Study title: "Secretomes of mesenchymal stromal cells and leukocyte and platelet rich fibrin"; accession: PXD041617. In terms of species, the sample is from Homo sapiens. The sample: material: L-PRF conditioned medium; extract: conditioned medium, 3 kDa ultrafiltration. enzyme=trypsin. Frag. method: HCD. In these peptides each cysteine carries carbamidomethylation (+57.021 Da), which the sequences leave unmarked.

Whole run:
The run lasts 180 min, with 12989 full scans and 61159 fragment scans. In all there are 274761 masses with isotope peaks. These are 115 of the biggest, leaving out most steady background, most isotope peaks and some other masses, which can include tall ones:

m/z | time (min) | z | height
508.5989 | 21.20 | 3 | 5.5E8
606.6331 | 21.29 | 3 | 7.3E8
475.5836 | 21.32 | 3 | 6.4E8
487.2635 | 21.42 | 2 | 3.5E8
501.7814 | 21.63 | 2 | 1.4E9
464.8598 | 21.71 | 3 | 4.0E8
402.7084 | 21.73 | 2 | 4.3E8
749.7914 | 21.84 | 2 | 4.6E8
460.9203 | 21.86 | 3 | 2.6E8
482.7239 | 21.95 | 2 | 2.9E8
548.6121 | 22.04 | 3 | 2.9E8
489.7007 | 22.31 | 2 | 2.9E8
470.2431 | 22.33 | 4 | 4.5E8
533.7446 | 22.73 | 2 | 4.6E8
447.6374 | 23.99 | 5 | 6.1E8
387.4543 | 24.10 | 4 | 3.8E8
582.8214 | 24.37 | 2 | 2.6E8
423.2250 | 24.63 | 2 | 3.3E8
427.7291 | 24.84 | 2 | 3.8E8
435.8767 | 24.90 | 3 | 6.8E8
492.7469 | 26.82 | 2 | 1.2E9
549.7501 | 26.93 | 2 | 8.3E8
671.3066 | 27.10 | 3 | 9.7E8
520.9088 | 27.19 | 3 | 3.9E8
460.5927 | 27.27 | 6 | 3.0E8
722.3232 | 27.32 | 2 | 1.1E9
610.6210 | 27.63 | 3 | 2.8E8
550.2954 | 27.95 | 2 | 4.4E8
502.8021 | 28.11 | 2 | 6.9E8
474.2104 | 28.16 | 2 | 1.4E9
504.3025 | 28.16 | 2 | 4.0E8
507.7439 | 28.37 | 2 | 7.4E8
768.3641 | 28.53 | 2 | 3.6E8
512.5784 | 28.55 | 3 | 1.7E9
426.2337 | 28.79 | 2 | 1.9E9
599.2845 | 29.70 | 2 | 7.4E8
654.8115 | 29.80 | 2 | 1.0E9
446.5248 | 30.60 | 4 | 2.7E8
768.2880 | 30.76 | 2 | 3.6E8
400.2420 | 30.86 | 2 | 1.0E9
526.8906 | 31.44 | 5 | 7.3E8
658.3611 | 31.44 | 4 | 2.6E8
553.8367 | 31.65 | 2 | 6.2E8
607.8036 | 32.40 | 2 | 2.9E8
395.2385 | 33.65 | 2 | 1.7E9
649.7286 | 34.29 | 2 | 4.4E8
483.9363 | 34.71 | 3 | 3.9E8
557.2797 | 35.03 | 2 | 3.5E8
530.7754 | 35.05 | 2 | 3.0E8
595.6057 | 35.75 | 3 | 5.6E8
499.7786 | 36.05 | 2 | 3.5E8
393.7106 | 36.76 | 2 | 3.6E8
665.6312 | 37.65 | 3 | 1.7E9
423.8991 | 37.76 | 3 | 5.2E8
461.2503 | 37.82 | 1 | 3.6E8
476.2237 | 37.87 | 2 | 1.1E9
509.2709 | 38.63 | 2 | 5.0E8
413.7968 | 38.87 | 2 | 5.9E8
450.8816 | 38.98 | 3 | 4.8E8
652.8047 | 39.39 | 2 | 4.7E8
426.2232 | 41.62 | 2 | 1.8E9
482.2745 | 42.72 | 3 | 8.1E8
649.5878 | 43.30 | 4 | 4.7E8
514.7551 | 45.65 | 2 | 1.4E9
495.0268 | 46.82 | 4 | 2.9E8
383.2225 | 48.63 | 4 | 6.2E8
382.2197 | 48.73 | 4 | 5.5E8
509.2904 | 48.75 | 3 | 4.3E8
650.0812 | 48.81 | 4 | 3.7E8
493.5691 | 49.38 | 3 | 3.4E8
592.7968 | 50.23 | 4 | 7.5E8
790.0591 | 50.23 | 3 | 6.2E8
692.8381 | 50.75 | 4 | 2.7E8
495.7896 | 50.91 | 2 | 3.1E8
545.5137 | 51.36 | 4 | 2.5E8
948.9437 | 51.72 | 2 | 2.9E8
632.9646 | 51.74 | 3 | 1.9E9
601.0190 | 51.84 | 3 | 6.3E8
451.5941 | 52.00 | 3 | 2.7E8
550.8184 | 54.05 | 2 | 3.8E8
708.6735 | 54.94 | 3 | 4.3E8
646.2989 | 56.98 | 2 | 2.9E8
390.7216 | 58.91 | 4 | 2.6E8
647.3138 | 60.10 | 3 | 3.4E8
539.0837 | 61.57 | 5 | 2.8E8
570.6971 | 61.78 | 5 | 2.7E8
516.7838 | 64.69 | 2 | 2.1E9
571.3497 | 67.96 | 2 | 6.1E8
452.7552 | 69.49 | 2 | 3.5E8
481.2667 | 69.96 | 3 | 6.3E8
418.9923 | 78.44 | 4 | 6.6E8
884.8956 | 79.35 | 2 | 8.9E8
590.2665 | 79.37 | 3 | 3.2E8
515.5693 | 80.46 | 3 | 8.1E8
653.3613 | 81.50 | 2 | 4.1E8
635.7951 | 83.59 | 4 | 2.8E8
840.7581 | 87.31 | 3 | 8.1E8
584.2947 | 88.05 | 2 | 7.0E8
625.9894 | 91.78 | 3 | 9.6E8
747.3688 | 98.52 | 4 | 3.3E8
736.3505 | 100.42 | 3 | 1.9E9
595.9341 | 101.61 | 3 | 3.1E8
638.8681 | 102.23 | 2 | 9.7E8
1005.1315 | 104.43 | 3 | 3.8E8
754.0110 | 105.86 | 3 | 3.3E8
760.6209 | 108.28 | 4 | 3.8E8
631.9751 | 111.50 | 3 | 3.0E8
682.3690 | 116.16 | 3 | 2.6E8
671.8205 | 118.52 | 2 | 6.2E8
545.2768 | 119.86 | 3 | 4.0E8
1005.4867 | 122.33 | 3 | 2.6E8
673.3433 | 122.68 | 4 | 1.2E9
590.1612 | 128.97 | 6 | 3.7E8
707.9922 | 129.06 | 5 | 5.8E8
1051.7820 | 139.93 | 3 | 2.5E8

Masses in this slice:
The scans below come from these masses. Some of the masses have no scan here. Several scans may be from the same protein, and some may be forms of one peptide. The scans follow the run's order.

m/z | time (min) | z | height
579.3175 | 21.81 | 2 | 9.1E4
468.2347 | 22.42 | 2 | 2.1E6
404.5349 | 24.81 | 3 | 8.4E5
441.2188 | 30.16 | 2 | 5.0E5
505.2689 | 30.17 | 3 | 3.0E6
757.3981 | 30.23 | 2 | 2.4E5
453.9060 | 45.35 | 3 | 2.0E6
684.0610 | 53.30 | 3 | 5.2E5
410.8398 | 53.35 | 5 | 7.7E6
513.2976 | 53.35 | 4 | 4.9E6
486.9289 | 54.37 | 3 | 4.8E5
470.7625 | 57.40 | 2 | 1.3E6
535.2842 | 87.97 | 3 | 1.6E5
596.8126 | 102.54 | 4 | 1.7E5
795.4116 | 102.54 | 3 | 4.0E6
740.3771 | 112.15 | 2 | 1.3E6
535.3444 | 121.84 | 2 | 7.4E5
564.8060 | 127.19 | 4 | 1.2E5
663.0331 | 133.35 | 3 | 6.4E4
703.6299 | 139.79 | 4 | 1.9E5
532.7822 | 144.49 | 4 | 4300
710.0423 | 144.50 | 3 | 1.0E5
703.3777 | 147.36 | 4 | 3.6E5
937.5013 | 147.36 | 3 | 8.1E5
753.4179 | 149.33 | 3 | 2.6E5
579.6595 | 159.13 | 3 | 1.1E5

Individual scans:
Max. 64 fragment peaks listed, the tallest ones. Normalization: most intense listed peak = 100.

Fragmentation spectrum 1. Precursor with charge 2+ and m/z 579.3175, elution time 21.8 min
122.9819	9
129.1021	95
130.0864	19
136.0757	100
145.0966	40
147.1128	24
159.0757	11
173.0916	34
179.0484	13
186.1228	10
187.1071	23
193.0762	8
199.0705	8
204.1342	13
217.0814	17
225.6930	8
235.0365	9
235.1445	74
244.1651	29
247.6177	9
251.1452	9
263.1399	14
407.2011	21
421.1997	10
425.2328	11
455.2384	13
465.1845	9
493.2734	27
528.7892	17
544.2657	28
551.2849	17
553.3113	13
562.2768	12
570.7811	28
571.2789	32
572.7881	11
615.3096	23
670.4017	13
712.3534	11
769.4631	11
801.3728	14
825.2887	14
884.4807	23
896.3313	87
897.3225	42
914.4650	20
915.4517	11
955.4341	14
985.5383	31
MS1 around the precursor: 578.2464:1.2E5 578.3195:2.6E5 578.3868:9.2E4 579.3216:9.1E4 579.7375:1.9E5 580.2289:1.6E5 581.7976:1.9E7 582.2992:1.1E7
Assignment: TATDVVRGNPK
Probability: 99%
Source protein: Plastin-2 (LCP1, P13796)
Labelled peaks: {"y1-H2O": 129.10, "y1-NH3": 130.09, "a2": 145.10, "y1": 147.11, "b2": 173.09, "y2": 244.17, "y9++": 493.27, "y10++": 528.79, "y6": 670.40, "y7": 769.46, "y8": 884.48, "b9": 914.47, "y9": 985.54}

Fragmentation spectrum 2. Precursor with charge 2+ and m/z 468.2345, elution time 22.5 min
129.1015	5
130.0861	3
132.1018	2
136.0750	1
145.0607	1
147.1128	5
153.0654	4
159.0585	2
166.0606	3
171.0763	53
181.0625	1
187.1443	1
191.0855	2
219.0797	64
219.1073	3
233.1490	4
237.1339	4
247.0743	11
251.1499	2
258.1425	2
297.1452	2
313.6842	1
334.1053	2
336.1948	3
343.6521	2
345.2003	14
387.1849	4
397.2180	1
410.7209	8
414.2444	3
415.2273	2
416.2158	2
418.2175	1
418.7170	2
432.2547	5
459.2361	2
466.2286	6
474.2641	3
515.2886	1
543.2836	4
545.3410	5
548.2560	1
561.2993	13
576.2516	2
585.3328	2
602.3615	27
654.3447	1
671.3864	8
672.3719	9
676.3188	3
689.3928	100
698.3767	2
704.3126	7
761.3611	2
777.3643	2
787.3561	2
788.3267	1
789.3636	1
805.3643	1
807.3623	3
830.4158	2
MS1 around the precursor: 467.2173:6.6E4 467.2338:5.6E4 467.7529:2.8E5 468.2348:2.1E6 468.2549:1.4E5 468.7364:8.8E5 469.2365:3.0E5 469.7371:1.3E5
Assignment: DMSGLREK
Probability: 99%
Source protein: Plastin-2 (LCP1, P13796)
Labelled peaks: {"y1-H2O": 129.10, "y1-NH3": 130.09, "int. SG": 145.06, "y1": 147.11, "a2": 219.08, "b2": 247.07, "y2-H2O": 258.14, "b3": 334.11, "y6-H2O++": 336.19, "y6++": 345.20, "y7++": 410.72, "y3-H2O": 414.24, "y3-NH3": 415.23, "y3": 432.25, "y4": 545.34, "y5-NH3": 585.33, "y5": 602.36, "y6-H2O": 671.39, "y6-NH3": 672.37, "y6": 689.39}

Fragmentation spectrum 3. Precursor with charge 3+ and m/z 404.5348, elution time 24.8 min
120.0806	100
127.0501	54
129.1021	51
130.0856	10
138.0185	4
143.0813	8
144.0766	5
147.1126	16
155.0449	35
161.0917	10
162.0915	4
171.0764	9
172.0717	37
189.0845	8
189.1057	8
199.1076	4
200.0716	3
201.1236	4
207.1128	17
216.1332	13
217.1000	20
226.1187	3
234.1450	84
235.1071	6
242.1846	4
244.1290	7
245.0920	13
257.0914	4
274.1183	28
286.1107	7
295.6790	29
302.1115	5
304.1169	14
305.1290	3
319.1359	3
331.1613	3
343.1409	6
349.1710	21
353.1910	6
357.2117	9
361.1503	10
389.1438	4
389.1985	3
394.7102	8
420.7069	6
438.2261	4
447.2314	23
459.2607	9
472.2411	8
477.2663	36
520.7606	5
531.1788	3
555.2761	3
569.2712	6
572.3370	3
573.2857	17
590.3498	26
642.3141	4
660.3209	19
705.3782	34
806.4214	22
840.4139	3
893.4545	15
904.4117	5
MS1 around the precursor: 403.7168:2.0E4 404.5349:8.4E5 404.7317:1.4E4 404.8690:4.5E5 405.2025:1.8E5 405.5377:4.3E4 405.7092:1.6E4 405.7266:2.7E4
Assignment: GNFSTDIKDSK
Probability: 99%
Source protein: Plastin-2 (LCP1, P13796)
Labelled peaks: {"immonium F": 120.08, "y1-H2O": 129.10, "y1-NH3": 130.09, "a2": 144.08, "y1": 147.11, "b2-NH3": 155.04, "b2": 172.07, "int. FS-CO": 207.11, "y2-H2O": 216.13, "y2": 234.15, "int. FS": 235.11, "int. IK": 242.18, "int. KD": 244.13, "y5++": 295.68, "b3-NH3": 302.11, "b3": 319.14, "y3-H2O": 331.16, "y3": 349.17, "y6++": 353.19, "int. DIK": 357.21, "b4-NH3": 389.14, "y7-H2O++": 394.71, "y8-H2O++": 438.23, "y8++": 447.23, "y4-H2O": 459.26, "int. DIKD": 472.24, "y4": 477.27, "y9++": 520.76, "y10-NH3++": 569.27, "y5-H2O": 572.34, "y5": 590.35, "y6": 705.38, "y7": 806.42, "y8": 893.45}

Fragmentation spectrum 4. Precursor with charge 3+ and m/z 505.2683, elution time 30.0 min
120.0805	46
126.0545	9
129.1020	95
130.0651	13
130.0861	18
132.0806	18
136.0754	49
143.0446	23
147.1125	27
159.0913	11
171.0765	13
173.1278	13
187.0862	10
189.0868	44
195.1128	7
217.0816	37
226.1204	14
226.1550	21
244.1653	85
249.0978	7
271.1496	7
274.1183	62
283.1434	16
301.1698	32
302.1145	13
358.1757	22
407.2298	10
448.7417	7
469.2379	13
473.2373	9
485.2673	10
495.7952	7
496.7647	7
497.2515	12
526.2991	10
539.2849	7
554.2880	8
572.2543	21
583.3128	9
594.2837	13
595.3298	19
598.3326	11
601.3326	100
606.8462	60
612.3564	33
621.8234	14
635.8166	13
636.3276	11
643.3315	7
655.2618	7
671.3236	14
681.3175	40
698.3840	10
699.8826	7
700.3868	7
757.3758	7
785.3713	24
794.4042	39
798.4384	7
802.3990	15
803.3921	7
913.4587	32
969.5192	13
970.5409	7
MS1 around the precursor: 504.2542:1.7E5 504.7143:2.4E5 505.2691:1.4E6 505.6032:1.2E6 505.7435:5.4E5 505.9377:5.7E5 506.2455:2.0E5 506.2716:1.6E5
Assignment: DWNRVNKPPYPK
Probability: 99%
Source protein: Plastin-2 (LCP1, P13796)
Labelled peaks: {"y1-H2O": 129.10, "y1-NH3": 130.09, "immonium Y": 136.08, "y1": 147.11, "immonium W": 159.09, "int. PP": 195.11, "y2-H2O": 226.16, "y2": 244.17, "int. NR": 271.15, "a2": 274.12, "y5++": 301.17, "b2": 302.11, "int. PPY": 358.18, "y3": 407.23, "b8-NH3++": 497.25, "b9++": 554.29, "b4": 572.25, "y10-NH3++": 598.33, "y5": 601.33, "y10++": 606.85, "b10++": 635.82, "a5": 643.33, "b5": 671.32, "y11++": 699.88, "y11++ isotope": 700.39, "a6": 757.38, "b6": 785.37, "b7": 913.46}

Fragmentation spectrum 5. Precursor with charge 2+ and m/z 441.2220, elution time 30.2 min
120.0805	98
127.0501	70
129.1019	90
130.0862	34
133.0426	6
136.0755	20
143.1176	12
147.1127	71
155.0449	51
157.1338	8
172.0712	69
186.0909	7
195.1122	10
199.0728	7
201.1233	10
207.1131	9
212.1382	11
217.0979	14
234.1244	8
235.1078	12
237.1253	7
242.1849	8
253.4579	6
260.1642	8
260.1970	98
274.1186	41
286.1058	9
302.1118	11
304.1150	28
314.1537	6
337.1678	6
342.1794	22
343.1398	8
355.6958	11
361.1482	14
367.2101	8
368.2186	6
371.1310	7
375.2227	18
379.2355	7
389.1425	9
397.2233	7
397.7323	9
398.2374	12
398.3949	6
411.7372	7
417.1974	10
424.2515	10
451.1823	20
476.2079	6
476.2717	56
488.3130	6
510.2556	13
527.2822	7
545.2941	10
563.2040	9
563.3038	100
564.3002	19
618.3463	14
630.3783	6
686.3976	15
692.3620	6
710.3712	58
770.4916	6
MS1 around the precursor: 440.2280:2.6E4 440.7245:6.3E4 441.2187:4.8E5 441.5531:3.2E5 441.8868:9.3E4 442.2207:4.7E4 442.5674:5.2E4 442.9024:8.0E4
Compared with scan 3, the neutral mass is about 330.15 Da lighter. Shared peaks include scan 3's b2 and y1. Shifted by that mass: scan 3's y5 to 260.20 (y2 here), y6 to 375.22 (y3 here), y7 to 476.27 (y4 here), y8 to 563.30 (y5 here).
Assignment: GNFSTDIK
Probability: 99%
Source protein: Plastin-2 (LCP1, P13796)
Labelled peaks: {"immonium F": 120.08, "y1-H2O": 129.10, "y1-NH3": 130.09, "y1": 147.11, "b2-NH3": 155.04, "b2": 172.07, "int. FS-CO": 207.11, "int. FS-H2O": 217.10, "int. FS": 235.11, "y2-H2O": 242.18, "y2": 260.20, "int. STD-H2O": 286.11, "b3-NH3": 302.11, "int. STD": 304.12, "y3": 375.22, "b4-NH3": 389.14, "int. STDI": 417.20, "int. FSTD": 451.18, "y4": 476.27, "y5-H2O": 545.29, "y5": 563.30, "y6-H2O": 692.36, "y6": 710.37}

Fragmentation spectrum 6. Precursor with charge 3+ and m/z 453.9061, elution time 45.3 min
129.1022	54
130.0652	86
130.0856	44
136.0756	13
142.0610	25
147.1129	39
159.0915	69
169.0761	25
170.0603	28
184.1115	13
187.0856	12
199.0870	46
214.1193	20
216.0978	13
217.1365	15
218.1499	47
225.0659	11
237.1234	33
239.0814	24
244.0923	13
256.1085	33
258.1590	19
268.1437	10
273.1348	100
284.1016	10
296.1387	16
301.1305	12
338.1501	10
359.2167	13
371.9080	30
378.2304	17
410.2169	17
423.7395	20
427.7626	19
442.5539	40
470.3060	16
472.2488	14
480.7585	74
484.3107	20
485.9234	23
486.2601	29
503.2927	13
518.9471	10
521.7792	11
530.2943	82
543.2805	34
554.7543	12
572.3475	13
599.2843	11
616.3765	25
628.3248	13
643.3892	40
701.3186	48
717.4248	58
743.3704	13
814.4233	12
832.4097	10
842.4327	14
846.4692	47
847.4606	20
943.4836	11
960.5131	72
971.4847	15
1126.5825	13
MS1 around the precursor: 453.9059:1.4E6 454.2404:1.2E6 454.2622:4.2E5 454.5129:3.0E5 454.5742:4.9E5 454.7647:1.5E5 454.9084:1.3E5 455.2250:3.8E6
Assignment: NWVNETLREAK
Probability: 99%
Source protein: Plastin-2 (LCP1, P13796)
Labelled peaks: {"y1-H2O": 129.10, "y1-NH3": 130.09, "y1": 147.11, "immonium W": 159.09, "int. VN": 214.12, "int. NE-CO": 216.10, "y2": 218.15, "int. NE": 244.09, "a2": 273.13, "b2-NH3": 284.10, "b2": 301.13, "y6++": 359.22, "y7++": 423.74, "y8-NH3++": 472.25, "y8++": 480.76, "y4": 503.29, "y9-NH3++": 521.78, "y9++": 530.29, "y5": 616.38, "y6": 717.42, "y7": 846.47, "y8-NH3": 943.48, "y8": 960.51}

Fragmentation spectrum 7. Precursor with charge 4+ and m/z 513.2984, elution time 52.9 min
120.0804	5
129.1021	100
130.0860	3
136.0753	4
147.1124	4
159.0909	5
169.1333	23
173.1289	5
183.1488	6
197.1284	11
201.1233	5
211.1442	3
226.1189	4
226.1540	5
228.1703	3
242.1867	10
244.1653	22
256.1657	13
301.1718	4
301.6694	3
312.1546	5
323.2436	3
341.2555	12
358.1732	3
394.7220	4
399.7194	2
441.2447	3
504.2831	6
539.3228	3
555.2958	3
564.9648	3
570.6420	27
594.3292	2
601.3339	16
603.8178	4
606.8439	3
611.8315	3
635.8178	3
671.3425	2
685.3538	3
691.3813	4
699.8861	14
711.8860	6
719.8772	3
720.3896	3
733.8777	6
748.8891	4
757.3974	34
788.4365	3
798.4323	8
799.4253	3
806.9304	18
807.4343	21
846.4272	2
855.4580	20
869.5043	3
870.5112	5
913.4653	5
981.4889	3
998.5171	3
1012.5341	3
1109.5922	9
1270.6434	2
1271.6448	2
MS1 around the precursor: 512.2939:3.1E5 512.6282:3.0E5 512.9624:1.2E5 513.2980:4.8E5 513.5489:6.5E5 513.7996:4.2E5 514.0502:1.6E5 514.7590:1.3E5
Relative to scan 4, this peptide measures about 536.38 Da heavier. Shared peaks include that scan's y1, y2, y5, y5++, y10++ and y11++.
Assignment: IKVPVDWNRVNKPPYPK
Probability: 99%
Source protein: Plastin-2 (LCP1, P13796)
Labelled peaks: {"y1-H2O": 129.10, "y1-NH3": 130.09, "immonium Y": 136.08, "y1": 147.11, "immonium W": 159.09, "int. VP-CO": 169.13, "int. VP": 197.13, "b4-NH3++": 211.14, "y2-H2O": 226.15, "int. KV": 228.17, "b2": 242.19, "y2": 244.17, "y5++": 301.17, "int. PVD": 312.15, "b3-H2O": 323.24, "b3": 341.26, "int. PPY": 358.17, "b11+++": 441.24, "y4": 504.28, "y14+++": 570.64, "y5": 601.33, "y10++": 606.84, "y11-NH3++": 691.38, "y11++": 699.89, "y12-NH3++": 748.89, "y12++": 757.40, "y13++": 806.93, "y13++ isotope": 807.43, "y14++": 855.46}

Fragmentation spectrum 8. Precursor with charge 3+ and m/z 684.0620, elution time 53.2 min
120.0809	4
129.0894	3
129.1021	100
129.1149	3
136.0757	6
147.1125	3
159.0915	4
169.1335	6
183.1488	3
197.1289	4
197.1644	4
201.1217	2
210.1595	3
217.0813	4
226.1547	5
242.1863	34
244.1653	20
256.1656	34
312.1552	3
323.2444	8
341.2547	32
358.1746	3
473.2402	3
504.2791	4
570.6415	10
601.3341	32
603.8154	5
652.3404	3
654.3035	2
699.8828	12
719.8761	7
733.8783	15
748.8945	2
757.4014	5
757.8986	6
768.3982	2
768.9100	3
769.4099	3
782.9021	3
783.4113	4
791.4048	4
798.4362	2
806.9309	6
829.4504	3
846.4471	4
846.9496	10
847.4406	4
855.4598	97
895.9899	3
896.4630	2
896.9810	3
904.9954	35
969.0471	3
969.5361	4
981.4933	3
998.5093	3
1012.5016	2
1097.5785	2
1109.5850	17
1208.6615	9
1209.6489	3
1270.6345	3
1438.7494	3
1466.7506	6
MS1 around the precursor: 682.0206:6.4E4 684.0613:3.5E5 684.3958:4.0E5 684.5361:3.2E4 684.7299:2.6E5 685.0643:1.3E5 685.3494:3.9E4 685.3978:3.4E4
The same neutral mass as scan 7, at another charge and at about the same time. Recurring here: scan 7's y2, y4, y5, y11++, y12++, y13++, y14++ and y14+++.
Assignment: IKVPVDWNRVNKPPYPK
Probability: 99%
Source protein: Plastin-2 (LCP1, P13796)
Labelled peaks: {"y1-H2O": 129.10, "immonium R": 129.11, "immonium Y": 136.08, "y1": 147.11, "immonium W": 159.09, "int. VP-CO": 169.13, "int. VP": 197.13, "y2-H2O": 226.15, "b2": 242.19, "y2": 244.17, "int. PVD": 312.16, "b3-H2O": 323.24, "b3": 341.25, "int. PPY": 358.17, "y4": 504.28, "y14+++": 570.64, "y5": 601.33, "y11++": 699.88, "y12-NH3++": 748.89, "y12++": 757.40, "y12++ isotope": 757.90, "y13++": 806.93, "y14-H2O++": 846.45, "y14-NH3++": 846.95, "y14++": 855.46, "y15-H2O++": 895.99, "y15++": 905.00, "y16++": 969.05}

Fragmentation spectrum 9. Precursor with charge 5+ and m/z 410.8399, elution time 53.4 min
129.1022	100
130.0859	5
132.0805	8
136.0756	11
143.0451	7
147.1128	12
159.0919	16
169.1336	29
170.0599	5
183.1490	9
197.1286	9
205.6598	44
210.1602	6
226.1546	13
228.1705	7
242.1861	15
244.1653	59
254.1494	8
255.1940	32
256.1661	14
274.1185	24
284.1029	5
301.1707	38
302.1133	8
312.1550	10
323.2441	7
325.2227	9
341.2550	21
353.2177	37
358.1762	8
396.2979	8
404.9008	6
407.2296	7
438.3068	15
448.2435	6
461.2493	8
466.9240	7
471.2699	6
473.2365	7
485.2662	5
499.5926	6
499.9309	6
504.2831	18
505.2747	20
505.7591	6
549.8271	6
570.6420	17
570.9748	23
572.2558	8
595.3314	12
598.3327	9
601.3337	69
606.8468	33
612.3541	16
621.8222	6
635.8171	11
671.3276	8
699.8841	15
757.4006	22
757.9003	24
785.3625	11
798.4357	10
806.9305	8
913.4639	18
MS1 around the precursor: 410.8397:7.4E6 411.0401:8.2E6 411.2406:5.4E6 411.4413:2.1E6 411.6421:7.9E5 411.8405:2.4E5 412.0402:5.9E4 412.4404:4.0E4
Same neutral mass as scan 8, at another charge and at about the same time. The peaks in common include scan 8's y1, y2, y4, y5, y11++, y12++, y13++ and y14+++.
Assignment: IKVPVDWNRVNKPPYPK
Probability: 99%
Source protein: Plastin-2 (LCP1, P13796)
Labelled peaks: {"y1-H2O": 129.10, "y1-NH3": 130.09, "immonium Y": 136.08, "y1": 147.11, "immonium W": 159.09, "int. VP-CO": 169.13, "int. VP": 197.13, "y2-H2O": 226.15, "int. KV": 228.17, "b2": 242.19, "y2": 244.17, "int. DW-CO": 274.12, "y5++": 301.17, "int. DW": 302.11, "int. PVD": 312.16, "b3-H2O": 323.24, "int. KVP": 325.22, "b3": 341.26, "int. PPY": 358.18, "y10+++": 404.90, "y3": 407.23, "b4": 438.31, "y11+++": 466.92, "y4": 504.28, "y12+++": 505.27, "y9++": 549.83, "y14+++": 570.64, "y14+++ isotope": 570.97, "int. DWNR": 572.26, "y10-NH3++": 598.33, "y5": 601.33, "y10++": 606.85, "y11++": 699.88, "y12++": 757.40, "y12++ isotope": 757.90, "y13++": 806.93}

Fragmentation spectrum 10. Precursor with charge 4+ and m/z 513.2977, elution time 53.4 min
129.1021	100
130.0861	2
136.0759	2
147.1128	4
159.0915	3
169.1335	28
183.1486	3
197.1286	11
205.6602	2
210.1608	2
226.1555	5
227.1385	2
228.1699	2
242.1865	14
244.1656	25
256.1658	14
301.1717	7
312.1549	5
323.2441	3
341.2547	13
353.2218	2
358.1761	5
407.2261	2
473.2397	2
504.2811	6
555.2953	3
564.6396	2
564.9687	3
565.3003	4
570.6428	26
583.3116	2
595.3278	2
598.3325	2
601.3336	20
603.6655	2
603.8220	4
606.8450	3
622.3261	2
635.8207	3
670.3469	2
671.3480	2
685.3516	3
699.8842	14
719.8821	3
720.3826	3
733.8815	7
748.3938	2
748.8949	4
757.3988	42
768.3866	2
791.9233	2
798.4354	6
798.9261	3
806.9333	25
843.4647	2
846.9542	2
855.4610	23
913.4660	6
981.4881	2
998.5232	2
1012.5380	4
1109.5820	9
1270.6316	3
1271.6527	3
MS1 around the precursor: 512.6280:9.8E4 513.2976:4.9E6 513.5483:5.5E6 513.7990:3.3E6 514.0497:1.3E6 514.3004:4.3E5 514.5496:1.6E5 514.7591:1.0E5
The same neutral mass as scan 9, in a different charge state and at about the same time. Shared peaks include scan 9's y4, y5, y5++, y10++, y11++, y12++, y13++ and y14+++.
Assignment: IKVPVDWNRVNKPPYPK
Probability: 99%
Source protein: Plastin-2 (LCP1, P13796)
Labelled peaks: {"y1-H2O": 129.10, "y1-NH3": 130.09, "immonium Y": 136.08, "y1": 147.11, "immonium W": 159.09, "int. VP-CO": 169.13, "int. VP": 197.13, "y2-H2O": 226.16, "y2-NH3": 227.14, "int. KV": 228.17, "b2": 242.19, "y2": 244.17, "y5++": 301.17, "int. PVD": 312.15, "b3-H2O": 323.24, "b3": 341.25, "int. PPY": 358.18, "y3": 407.23, "y4": 504.28, "y14+++": 570.64, "y10-NH3++": 598.33, "y5": 601.33, "y15+++": 603.67, "y10++": 606.85, "y11++": 699.88, "y12-H2O++": 748.39, "y12++": 757.40, "y13++": 806.93, "y7": 843.46, "y14-NH3++": 846.95, "y14++": 855.46}

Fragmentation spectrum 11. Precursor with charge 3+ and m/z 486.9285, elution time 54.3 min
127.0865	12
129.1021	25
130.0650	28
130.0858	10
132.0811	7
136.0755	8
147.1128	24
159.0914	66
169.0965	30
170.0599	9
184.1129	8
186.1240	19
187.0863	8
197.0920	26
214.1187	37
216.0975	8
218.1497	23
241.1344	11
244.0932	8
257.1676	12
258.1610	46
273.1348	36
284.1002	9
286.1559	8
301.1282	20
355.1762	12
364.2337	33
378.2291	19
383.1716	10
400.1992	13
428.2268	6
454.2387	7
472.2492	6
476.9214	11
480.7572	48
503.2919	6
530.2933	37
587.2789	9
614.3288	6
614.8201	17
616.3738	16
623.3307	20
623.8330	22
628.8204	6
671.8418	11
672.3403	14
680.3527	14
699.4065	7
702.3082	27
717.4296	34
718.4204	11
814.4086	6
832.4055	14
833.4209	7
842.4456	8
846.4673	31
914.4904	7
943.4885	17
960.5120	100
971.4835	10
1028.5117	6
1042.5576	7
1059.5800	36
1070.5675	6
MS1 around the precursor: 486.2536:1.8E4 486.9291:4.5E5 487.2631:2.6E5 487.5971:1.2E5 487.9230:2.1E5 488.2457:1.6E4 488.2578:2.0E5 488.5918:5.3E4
Against scan 6, the neutral mass is about 99.07 Da heavier. Recurring here: scan 6's y2, y4, y5, y6, y7, y8, y8++ and y9++. Shifted by that mass: scan 6's b2 to 400.20 (b3 here).
Assignment: VNWVNETLREAK
Probability: 99%
Source protein: Plastin-2 (LCP1, P13796)
Labelled peaks: {"y1-H2O": 129.10, "y1-NH3": 130.09, "y1": 147.11, "immonium W": 159.09, "a2": 186.12, "b2-NH3": 197.09, "b2": 214.12, "int. NE-CO": 216.10, "y2": 218.15, "int. NE": 244.09, "int. WV-CO": 258.16, "int. NW-CO": 273.13, "int. WV": 286.16, "int. NW": 301.13, "b3-NH3": 383.17, "b3": 400.20, "y8-NH3++": 472.25, "y8++": 480.76, "y4": 503.29, "y9++": 530.29, "y10-H2O++": 614.33, "y10-NH3++": 614.82, "y5": 616.37, "y10++": 623.33, "y10++ isotope": 623.83, "y11-NH3++": 671.84, "y11-NH3++ isotope": 672.34, "y11++": 680.35, "y6-H2O": 699.41, "y6": 717.43, "y7": 846.47, "y8-NH3": 943.49, "y8": 960.51, "y9-NH3": 1042.56, "y9": 1059.58}

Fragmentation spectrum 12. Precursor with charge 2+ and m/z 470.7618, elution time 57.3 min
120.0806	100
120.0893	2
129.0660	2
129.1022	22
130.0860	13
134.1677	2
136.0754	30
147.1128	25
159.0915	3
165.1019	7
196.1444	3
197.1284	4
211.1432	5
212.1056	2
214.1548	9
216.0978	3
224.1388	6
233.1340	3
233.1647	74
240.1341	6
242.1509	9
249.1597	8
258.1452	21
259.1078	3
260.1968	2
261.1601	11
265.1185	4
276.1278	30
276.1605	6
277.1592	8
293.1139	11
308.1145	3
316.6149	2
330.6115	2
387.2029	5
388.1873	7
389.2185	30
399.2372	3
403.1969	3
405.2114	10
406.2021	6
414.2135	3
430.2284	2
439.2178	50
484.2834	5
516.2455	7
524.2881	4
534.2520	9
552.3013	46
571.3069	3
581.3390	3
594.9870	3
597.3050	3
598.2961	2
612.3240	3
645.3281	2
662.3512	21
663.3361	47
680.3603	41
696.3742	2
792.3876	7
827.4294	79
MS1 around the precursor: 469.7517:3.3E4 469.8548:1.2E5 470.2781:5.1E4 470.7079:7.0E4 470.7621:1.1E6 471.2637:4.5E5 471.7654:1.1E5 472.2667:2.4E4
Assignment: IFQLYEK
Probability: 99%
Source protein: Plastin-2 (LCP1, P13796)
Labelled peaks: {"immonium F": 120.08, "y1-H2O": 129.10, "y1-NH3": 130.09, "immonium Y": 136.08, "y1": 147.11, "int. QL-CO": 214.15, "a2": 233.16, "int. QL": 242.15, "y2-H2O": 258.15, "b2": 261.16, "int. YE-CO": 265.12, "int. YE": 293.11, "b3": 389.22, "y6-H2O++": 405.21, "y6++": 414.21, "y3": 439.22, "int. QLYE": 534.25, "y4": 552.30, "y5-H2O": 662.35, "y5-NH3": 663.34, "y5": 680.36, "y6": 827.43}

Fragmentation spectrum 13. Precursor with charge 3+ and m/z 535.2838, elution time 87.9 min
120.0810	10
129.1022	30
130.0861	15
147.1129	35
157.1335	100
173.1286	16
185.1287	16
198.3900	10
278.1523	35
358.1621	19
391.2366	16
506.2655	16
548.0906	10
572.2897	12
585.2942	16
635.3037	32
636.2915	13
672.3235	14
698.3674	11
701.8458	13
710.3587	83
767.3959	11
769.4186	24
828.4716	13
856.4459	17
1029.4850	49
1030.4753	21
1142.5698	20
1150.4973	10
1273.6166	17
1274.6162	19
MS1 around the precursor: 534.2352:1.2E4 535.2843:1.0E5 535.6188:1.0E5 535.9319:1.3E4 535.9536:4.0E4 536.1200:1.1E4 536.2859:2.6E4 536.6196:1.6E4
Assignment: ALLREGESLEDLMK
Probability: 99%
Source protein: Plastin-2 (LCP1, P13796)
Labelled peaks: {"y1-H2O": 129.10, "y1-NH3": 130.09, "y1": 147.11, "a2": 157.13, "b2": 185.13, "y2": 278.15, "int. LED": 358.16, "y3": 391.24, "y4": 506.27, "y5": 635.30, "y12-NH3++": 701.85, "y12++": 710.36, "b7": 769.42, "b8": 856.45}

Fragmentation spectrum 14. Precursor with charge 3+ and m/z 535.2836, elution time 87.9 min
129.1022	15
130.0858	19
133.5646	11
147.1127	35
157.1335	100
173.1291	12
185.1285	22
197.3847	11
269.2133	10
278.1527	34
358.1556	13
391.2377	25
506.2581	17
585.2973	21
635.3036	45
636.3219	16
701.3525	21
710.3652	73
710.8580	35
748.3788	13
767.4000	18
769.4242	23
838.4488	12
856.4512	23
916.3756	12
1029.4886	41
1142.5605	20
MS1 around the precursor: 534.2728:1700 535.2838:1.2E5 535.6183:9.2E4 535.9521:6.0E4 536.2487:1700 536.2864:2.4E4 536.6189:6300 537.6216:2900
The same precursor as scan 13 and at about the same time. Shared peaks include scan 13's b7, b8, y1, y2, y3, y4, y5 and y12++.
Assignment: ALLREGESLEDLMK
Probability: 99%
Source protein: Plastin-2 (LCP1, P13796)
Labelled peaks: {"y1-H2O": 129.10, "y1-NH3": 130.09, "y1": 147.11, "a2": 157.13, "b2": 185.13, "y2": 278.15, "y3": 391.24, "y4": 506.26, "y5": 635.30, "y12-H2O++": 701.35, "y12++": 710.37, "y6": 748.38, "b7": 769.42, "b8-H2O": 838.45, "b8": 856.45}

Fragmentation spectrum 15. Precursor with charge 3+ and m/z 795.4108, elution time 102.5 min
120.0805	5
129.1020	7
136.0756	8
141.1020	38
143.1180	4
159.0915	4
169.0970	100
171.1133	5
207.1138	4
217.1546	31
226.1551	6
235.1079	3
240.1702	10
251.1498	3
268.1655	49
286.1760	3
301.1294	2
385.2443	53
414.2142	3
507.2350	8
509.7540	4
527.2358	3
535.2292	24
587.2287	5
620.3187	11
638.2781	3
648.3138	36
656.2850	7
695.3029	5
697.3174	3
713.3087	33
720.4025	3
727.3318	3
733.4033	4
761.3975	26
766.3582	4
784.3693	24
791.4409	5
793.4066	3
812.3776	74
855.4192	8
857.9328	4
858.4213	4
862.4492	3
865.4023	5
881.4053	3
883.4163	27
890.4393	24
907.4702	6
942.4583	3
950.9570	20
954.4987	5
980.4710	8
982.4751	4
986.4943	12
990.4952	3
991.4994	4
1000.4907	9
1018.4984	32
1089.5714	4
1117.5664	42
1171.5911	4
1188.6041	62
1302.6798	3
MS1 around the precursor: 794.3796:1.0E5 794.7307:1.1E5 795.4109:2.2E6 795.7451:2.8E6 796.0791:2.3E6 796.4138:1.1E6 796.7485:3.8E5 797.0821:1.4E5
Assignment: AYYHLLEQVAPKGDEEGVPAVV
Probability: 99%
Source protein: Plastin-2 (LCP1, P13796)
Labelled peaks: {"immonium Y": 136.08, "int. AP-CO": 141.10, "int. VA-CO": 143.12, "int. AP": 169.10, "int. VA": 171.11, "a2": 207.11, "y2": 217.15, "int. PK": 226.16, "b2": 235.11, "int. HL": 251.15, "int. VAP": 268.17, "int. YH": 301.13, "y4": 385.24, "int. YHL": 414.21, "a4": 507.24, "b8++": 509.75, "b4": 535.23, "a5": 620.32, "b5": 648.31, "int. PKGDEE": 656.29, "a6": 733.40, "b6": 761.40, "b14++": 793.41, "b15++": 857.93, "a7": 862.45, "b7": 890.44, "b17++": 950.96, "b18++": 1000.49, "b8": 1018.50, "a9": 1089.57, "b9": 1117.57, "b10": 1188.60}

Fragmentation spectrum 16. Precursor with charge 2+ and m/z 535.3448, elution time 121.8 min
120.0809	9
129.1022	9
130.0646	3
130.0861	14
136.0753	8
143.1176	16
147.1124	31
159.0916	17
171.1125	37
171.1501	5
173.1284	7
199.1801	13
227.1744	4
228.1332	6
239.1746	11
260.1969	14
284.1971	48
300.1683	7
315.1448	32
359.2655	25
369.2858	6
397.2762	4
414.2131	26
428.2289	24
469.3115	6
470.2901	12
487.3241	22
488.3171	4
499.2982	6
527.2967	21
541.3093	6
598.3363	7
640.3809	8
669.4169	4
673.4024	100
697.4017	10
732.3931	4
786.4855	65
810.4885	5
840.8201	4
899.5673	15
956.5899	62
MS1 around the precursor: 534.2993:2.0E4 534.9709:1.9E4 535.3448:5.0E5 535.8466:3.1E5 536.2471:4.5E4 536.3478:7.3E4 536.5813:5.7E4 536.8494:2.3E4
Assignment: LGLLWQVIK
Probability: 99%
Source protein: Plastin-2 (LCP1, P13796)
Labelled peaks: {"y1-H2O": 129.10, "y1-NH3": 130.09, "a2": 143.12, "y1": 147.11, "immonium W": 159.09, "b2": 171.11, "int. LL-CO": 199.18, "int. LL": 227.17, "int. QV": 228.13, "y2": 260.20, "b3": 284.20, "int. LW": 300.17, "int. WQ": 315.14, "y3": 359.27, "a4": 369.29, "b4": 397.28, "int. WQV": 414.21, "int. LWQ": 428.23, "y4-H2O": 469.31, "y4": 487.32, "int. LWQV": 527.30, "int. LLWQ": 541.31, "y5": 673.40, "y6": 786.49, "b7": 810.49, "y7": 899.57, "y8": 956.59}

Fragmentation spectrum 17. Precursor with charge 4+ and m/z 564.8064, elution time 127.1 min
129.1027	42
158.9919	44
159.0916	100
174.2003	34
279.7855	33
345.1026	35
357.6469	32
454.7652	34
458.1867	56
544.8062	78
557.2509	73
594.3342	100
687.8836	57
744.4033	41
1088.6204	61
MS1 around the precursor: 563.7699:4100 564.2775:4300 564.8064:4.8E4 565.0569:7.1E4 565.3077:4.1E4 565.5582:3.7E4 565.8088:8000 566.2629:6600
Assignment: VNDDIIVNWVNETLREAKK
Probability: 60%
Source protein: Plastin-2 (LCP1, P13796), if the peptide is right
Labelled peaks: {"y1-H2O": 129.10, "immonium W": 159.09, "int. NDD": 345.10, "int. NDDI": 458.19, "y9++": 544.81, "b5": 557.25, "y10++": 594.33, "y12++": 744.40, "y9": 1088.62}

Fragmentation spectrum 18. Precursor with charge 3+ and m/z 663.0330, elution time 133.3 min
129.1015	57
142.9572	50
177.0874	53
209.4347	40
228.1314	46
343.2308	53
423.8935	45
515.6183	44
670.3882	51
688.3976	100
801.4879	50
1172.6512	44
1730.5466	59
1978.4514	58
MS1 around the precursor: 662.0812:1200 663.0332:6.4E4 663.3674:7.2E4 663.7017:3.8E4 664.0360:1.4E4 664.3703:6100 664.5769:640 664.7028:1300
Assignment: KLTPFTIQENLNLALNSA
Probability: 90%
Source protein: Plastin-2 (LCP1, P13796)
Labelled peaks: {"y2": 177.09, "b3": 343.23, "b6-H2O": 670.39, "b6": 688.40, "b7": 801.49, "b10": 1172.65}

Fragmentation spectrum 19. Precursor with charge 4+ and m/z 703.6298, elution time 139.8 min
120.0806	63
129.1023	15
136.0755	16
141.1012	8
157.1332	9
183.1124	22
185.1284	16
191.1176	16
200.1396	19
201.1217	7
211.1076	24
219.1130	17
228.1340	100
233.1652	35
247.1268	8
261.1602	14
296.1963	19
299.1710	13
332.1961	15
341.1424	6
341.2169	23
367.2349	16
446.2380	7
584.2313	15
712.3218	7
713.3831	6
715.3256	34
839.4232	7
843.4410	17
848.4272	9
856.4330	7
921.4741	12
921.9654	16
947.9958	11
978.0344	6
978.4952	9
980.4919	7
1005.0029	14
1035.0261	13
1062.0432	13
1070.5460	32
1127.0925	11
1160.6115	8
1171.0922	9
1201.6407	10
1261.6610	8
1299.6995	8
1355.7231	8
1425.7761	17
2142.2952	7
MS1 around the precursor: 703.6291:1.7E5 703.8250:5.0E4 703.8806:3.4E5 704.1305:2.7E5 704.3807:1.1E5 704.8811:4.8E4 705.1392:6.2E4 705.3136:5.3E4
Assignment: LNLAFIANLFNRYPALHKPENQDI
Probability: 90%
Source protein: Plastin-2 (LCP1, P13796)
Labelled peaks: {"immonium F": 120.08, "immonium Y": 136.08, "int. LA-CO": 157.13, "int. LA": 185.13, "int. AF-CO": 191.12, "a2": 200.14, "b2-NH3": 211.11, "int. AF": 219.11, "b2": 228.13, "int. FI-CO": 233.17, "y2": 247.13, "int. FI": 261.16, "int. NLA": 299.17, "int. LAF": 332.20, "int. PEN": 341.14, "b3": 341.22, "int. NLAF": 446.24, "int. PENQD": 584.23, "y6": 715.33, "y14-NH3++": 839.42, "y15++": 921.47, "y8": 980.49, "y17++": 1035.03, "y18-NH3++": 1062.04, "y18++": 1070.55, "y19++": 1127.09, "y11": 1261.66}

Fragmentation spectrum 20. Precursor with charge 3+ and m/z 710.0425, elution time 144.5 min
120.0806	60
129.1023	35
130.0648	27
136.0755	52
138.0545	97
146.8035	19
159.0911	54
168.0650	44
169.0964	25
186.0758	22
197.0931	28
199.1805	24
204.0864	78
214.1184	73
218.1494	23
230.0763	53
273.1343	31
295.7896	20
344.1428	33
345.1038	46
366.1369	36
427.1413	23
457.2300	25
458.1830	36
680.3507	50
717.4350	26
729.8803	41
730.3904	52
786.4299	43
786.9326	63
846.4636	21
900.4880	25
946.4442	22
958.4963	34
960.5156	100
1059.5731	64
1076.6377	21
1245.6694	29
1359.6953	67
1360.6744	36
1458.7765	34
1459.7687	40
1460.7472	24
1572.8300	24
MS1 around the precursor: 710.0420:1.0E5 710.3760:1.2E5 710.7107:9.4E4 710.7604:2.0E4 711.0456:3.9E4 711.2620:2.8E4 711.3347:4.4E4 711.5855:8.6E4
Relative to scan 11, the neutral mass is about 669.34 Da heavier. Shared peaks include that scan's b2, y2, y6, y7, y8, y9 and y11++.
Assignment: VNDDIIVNWVNETLREAK
Probability: 99%
Source protein: Plastin-2 (LCP1, P13796)
Labelled peaks: {"y1-H2O": 129.10, "immonium W": 159.09, "b2-NH3": 197.09, "b2": 214.12, "y2": 218.15, "int. DDI": 344.14, "int. NDD": 345.10, "b4-NH3": 427.14, "int. DDII": 457.23, "y11++": 680.35, "y6": 717.44, "y12++": 729.88, "y13++": 786.43, "y13++ isotope": 786.93, "y7": 846.46, "y15++": 900.49, "y8": 960.52, "y9": 1059.57, "y10": 1245.67, "y11": 1359.70, "y12": 1458.78, "y12 isotope": 1459.77}

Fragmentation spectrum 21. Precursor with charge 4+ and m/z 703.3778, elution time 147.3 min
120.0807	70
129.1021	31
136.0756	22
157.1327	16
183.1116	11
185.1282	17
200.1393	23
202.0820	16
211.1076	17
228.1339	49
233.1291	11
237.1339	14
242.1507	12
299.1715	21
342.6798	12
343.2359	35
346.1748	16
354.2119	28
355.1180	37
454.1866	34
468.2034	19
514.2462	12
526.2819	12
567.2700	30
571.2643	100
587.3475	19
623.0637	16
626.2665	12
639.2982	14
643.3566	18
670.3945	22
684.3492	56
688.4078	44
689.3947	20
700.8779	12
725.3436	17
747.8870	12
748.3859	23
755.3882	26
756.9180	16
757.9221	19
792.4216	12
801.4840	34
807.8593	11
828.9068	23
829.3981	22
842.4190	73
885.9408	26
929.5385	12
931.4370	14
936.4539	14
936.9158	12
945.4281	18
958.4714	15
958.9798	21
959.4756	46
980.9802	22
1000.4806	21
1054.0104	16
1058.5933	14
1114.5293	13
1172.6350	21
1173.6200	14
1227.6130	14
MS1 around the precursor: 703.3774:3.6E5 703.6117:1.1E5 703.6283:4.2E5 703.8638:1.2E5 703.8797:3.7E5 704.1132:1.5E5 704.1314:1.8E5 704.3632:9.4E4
Against scan 18, the neutral mass is about 823.40 Da heavier. The peaks in common include scan 18's b3, b6, b7 and b10. Moved by the same mass: scan 18's y2 to 1000.48 (y10 here).
Assignment: KLTPFTIQENLNLALNSASAIGCHVV
Probability: 99%
Source protein: Plastin-2 (LCP1, P13796)
Labelled peaks: {"immonium F": 120.08, "int. LA-CO": 157.13, "int. LA": 185.13, "int. NL-CO": 200.14, "int. NS": 202.08, "int. NL": 228.13, "int. HV": 237.13, "int. IQ": 242.15, "int. NLA": 299.17, "y6++": 342.68, "b3": 343.24, "int. TPF": 346.17, "y3": 354.21, "int. GCH": 355.12, "int. GCHV": 454.19, "int. IGCH": 468.20, "y4": 514.25, "y5": 571.26, "b5": 587.35, "b11++": 643.36, "b6-H2O": 670.39, "y6": 684.35, "b6": 688.41, "y7": 755.39, "b13++": 756.92, "b7": 801.48, "y8": 842.42, "b8": 929.54, "y10": 1000.48, "b9": 1058.59, "y11": 1114.53, "b10": 1172.64, "y12": 1227.61}

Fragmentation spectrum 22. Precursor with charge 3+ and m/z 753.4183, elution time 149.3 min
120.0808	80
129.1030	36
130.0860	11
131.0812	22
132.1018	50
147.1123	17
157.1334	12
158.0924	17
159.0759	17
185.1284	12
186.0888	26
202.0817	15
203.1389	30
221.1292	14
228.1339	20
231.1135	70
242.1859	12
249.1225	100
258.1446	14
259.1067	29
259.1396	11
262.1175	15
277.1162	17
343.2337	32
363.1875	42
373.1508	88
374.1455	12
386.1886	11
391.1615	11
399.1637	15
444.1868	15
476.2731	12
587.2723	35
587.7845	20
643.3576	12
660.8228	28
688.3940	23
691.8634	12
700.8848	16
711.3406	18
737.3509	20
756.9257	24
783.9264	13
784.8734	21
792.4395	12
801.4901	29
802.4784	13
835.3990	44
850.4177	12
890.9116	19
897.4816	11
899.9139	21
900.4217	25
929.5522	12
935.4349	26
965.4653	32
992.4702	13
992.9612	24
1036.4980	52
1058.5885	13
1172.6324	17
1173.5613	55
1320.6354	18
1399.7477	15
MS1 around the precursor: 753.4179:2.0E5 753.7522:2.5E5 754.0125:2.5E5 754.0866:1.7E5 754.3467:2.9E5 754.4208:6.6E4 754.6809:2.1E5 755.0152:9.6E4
Against scan 18, the neutral mass is about 271.16 Da heavier. Shared peaks include that scan's b3, b6, b7 and b10.
Assignment: KLTPFTIQENLNLALNSASAI
Probability: 99%
Source protein: Plastin-2 (LCP1, P13796)
Labelled peaks: {"immonium F": 120.08, "y1": 132.10, "y2-H2O": 185.13, "y2": 203.14, "b2": 242.19, "b3": 343.23, "b11++": 643.36, "b6": 688.39, "b12-NH3++": 691.86, "b13++": 756.93, "b14-NH3++": 783.93, "b14++": 792.44, "b7": 801.49, "b16-NH3++": 897.48, "b8": 929.55, "b9": 1058.59, "b10": 1172.63, "b12": 1399.75}

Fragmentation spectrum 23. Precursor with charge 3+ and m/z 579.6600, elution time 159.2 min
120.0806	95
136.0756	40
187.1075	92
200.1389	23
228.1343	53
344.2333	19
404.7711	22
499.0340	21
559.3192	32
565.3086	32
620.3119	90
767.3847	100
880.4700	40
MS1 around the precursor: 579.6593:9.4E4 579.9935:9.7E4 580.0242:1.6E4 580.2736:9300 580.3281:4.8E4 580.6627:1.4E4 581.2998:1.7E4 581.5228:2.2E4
Assignment: LNLAFIANLFNRYPA
Probability: 90%
Source protein: Plastin-2 (LCP1, P13796)
Labelled peaks: {"immonium F": 120.08, "immonium Y": 136.08, "y2": 187.11, "a2": 200.14, "b2": 228.13, "b5": 559.32, "y5": 620.31, "y6": 767.38, "y7": 880.47}

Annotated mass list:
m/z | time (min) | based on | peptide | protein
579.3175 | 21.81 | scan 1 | TATDVVRGNPK | LCP1
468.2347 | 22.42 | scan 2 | DMSGLREK | LCP1
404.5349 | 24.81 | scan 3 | GNFSTDIKDSK | LCP1
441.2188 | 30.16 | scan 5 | GNFSTDIK | LCP1
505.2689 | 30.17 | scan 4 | DWNRVNKPPYPK | LCP1
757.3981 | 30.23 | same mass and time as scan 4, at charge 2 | DWNRVNKPPYPK | LCP1
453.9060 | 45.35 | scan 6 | NWVNETLREAK | LCP1
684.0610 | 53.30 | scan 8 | IKVPVDWNRVNKPPYPK | LCP1
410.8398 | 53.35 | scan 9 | IKVPVDWNRVNKPPYPK | LCP1
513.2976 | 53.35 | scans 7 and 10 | IKVPVDWNRVNKPPYPK | LCP1
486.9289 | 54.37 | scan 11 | VNWVNETLREAK | LCP1
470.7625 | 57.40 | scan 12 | IFQLYEK | LCP1
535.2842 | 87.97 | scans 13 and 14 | ALLREGESLEDLMK | LCP1
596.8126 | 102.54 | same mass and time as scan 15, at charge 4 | AYYHLLEQVAPKGDEEGVPAVV | LCP1
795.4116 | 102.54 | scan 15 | AYYHLLEQVAPKGDEEGVPAVV | LCP1
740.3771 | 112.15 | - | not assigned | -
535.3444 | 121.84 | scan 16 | LGLLWQVIK | LCP1
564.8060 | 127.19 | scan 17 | VNDDIIVNWVNETLREAKK (uncertain) | LCP1, if the peptide is right
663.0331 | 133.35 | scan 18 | KLTPFTIQENLNLALNSA | LCP1
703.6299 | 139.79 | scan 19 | LNLAFIANLFNRYPALHKPENQDI | LCP1
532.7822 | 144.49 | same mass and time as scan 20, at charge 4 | VNDDIIVNWVNETLREAK | LCP1
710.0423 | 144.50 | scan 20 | VNDDIIVNWVNETLREAK | LCP1
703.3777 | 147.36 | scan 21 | KLTPFTIQENLNLALNSASAIGCHVV | LCP1
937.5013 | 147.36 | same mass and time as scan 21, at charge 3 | KLTPFTIQENLNLALNSASAIGCHVV | LCP1
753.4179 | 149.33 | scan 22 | KLTPFTIQENLNLALNSASAI | LCP1
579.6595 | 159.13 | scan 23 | LNLAFIANLFNRYPA | LCP1

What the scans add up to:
- Scans 1, 2, 3, 4, 5, 6, 7, 8, 9, 10, 11, 12, 13, 14, 15, 16, 18, 19, 20, 21, 22 and 23: 18 peptides of Plastin-2 (LCP1, P13796). These scans cover residues 184-209, 225-233, 250-263, 287-319, 321-328, 351-385, 426-449 and 516-533 of its 627 residues. Scan 17 may belong here too.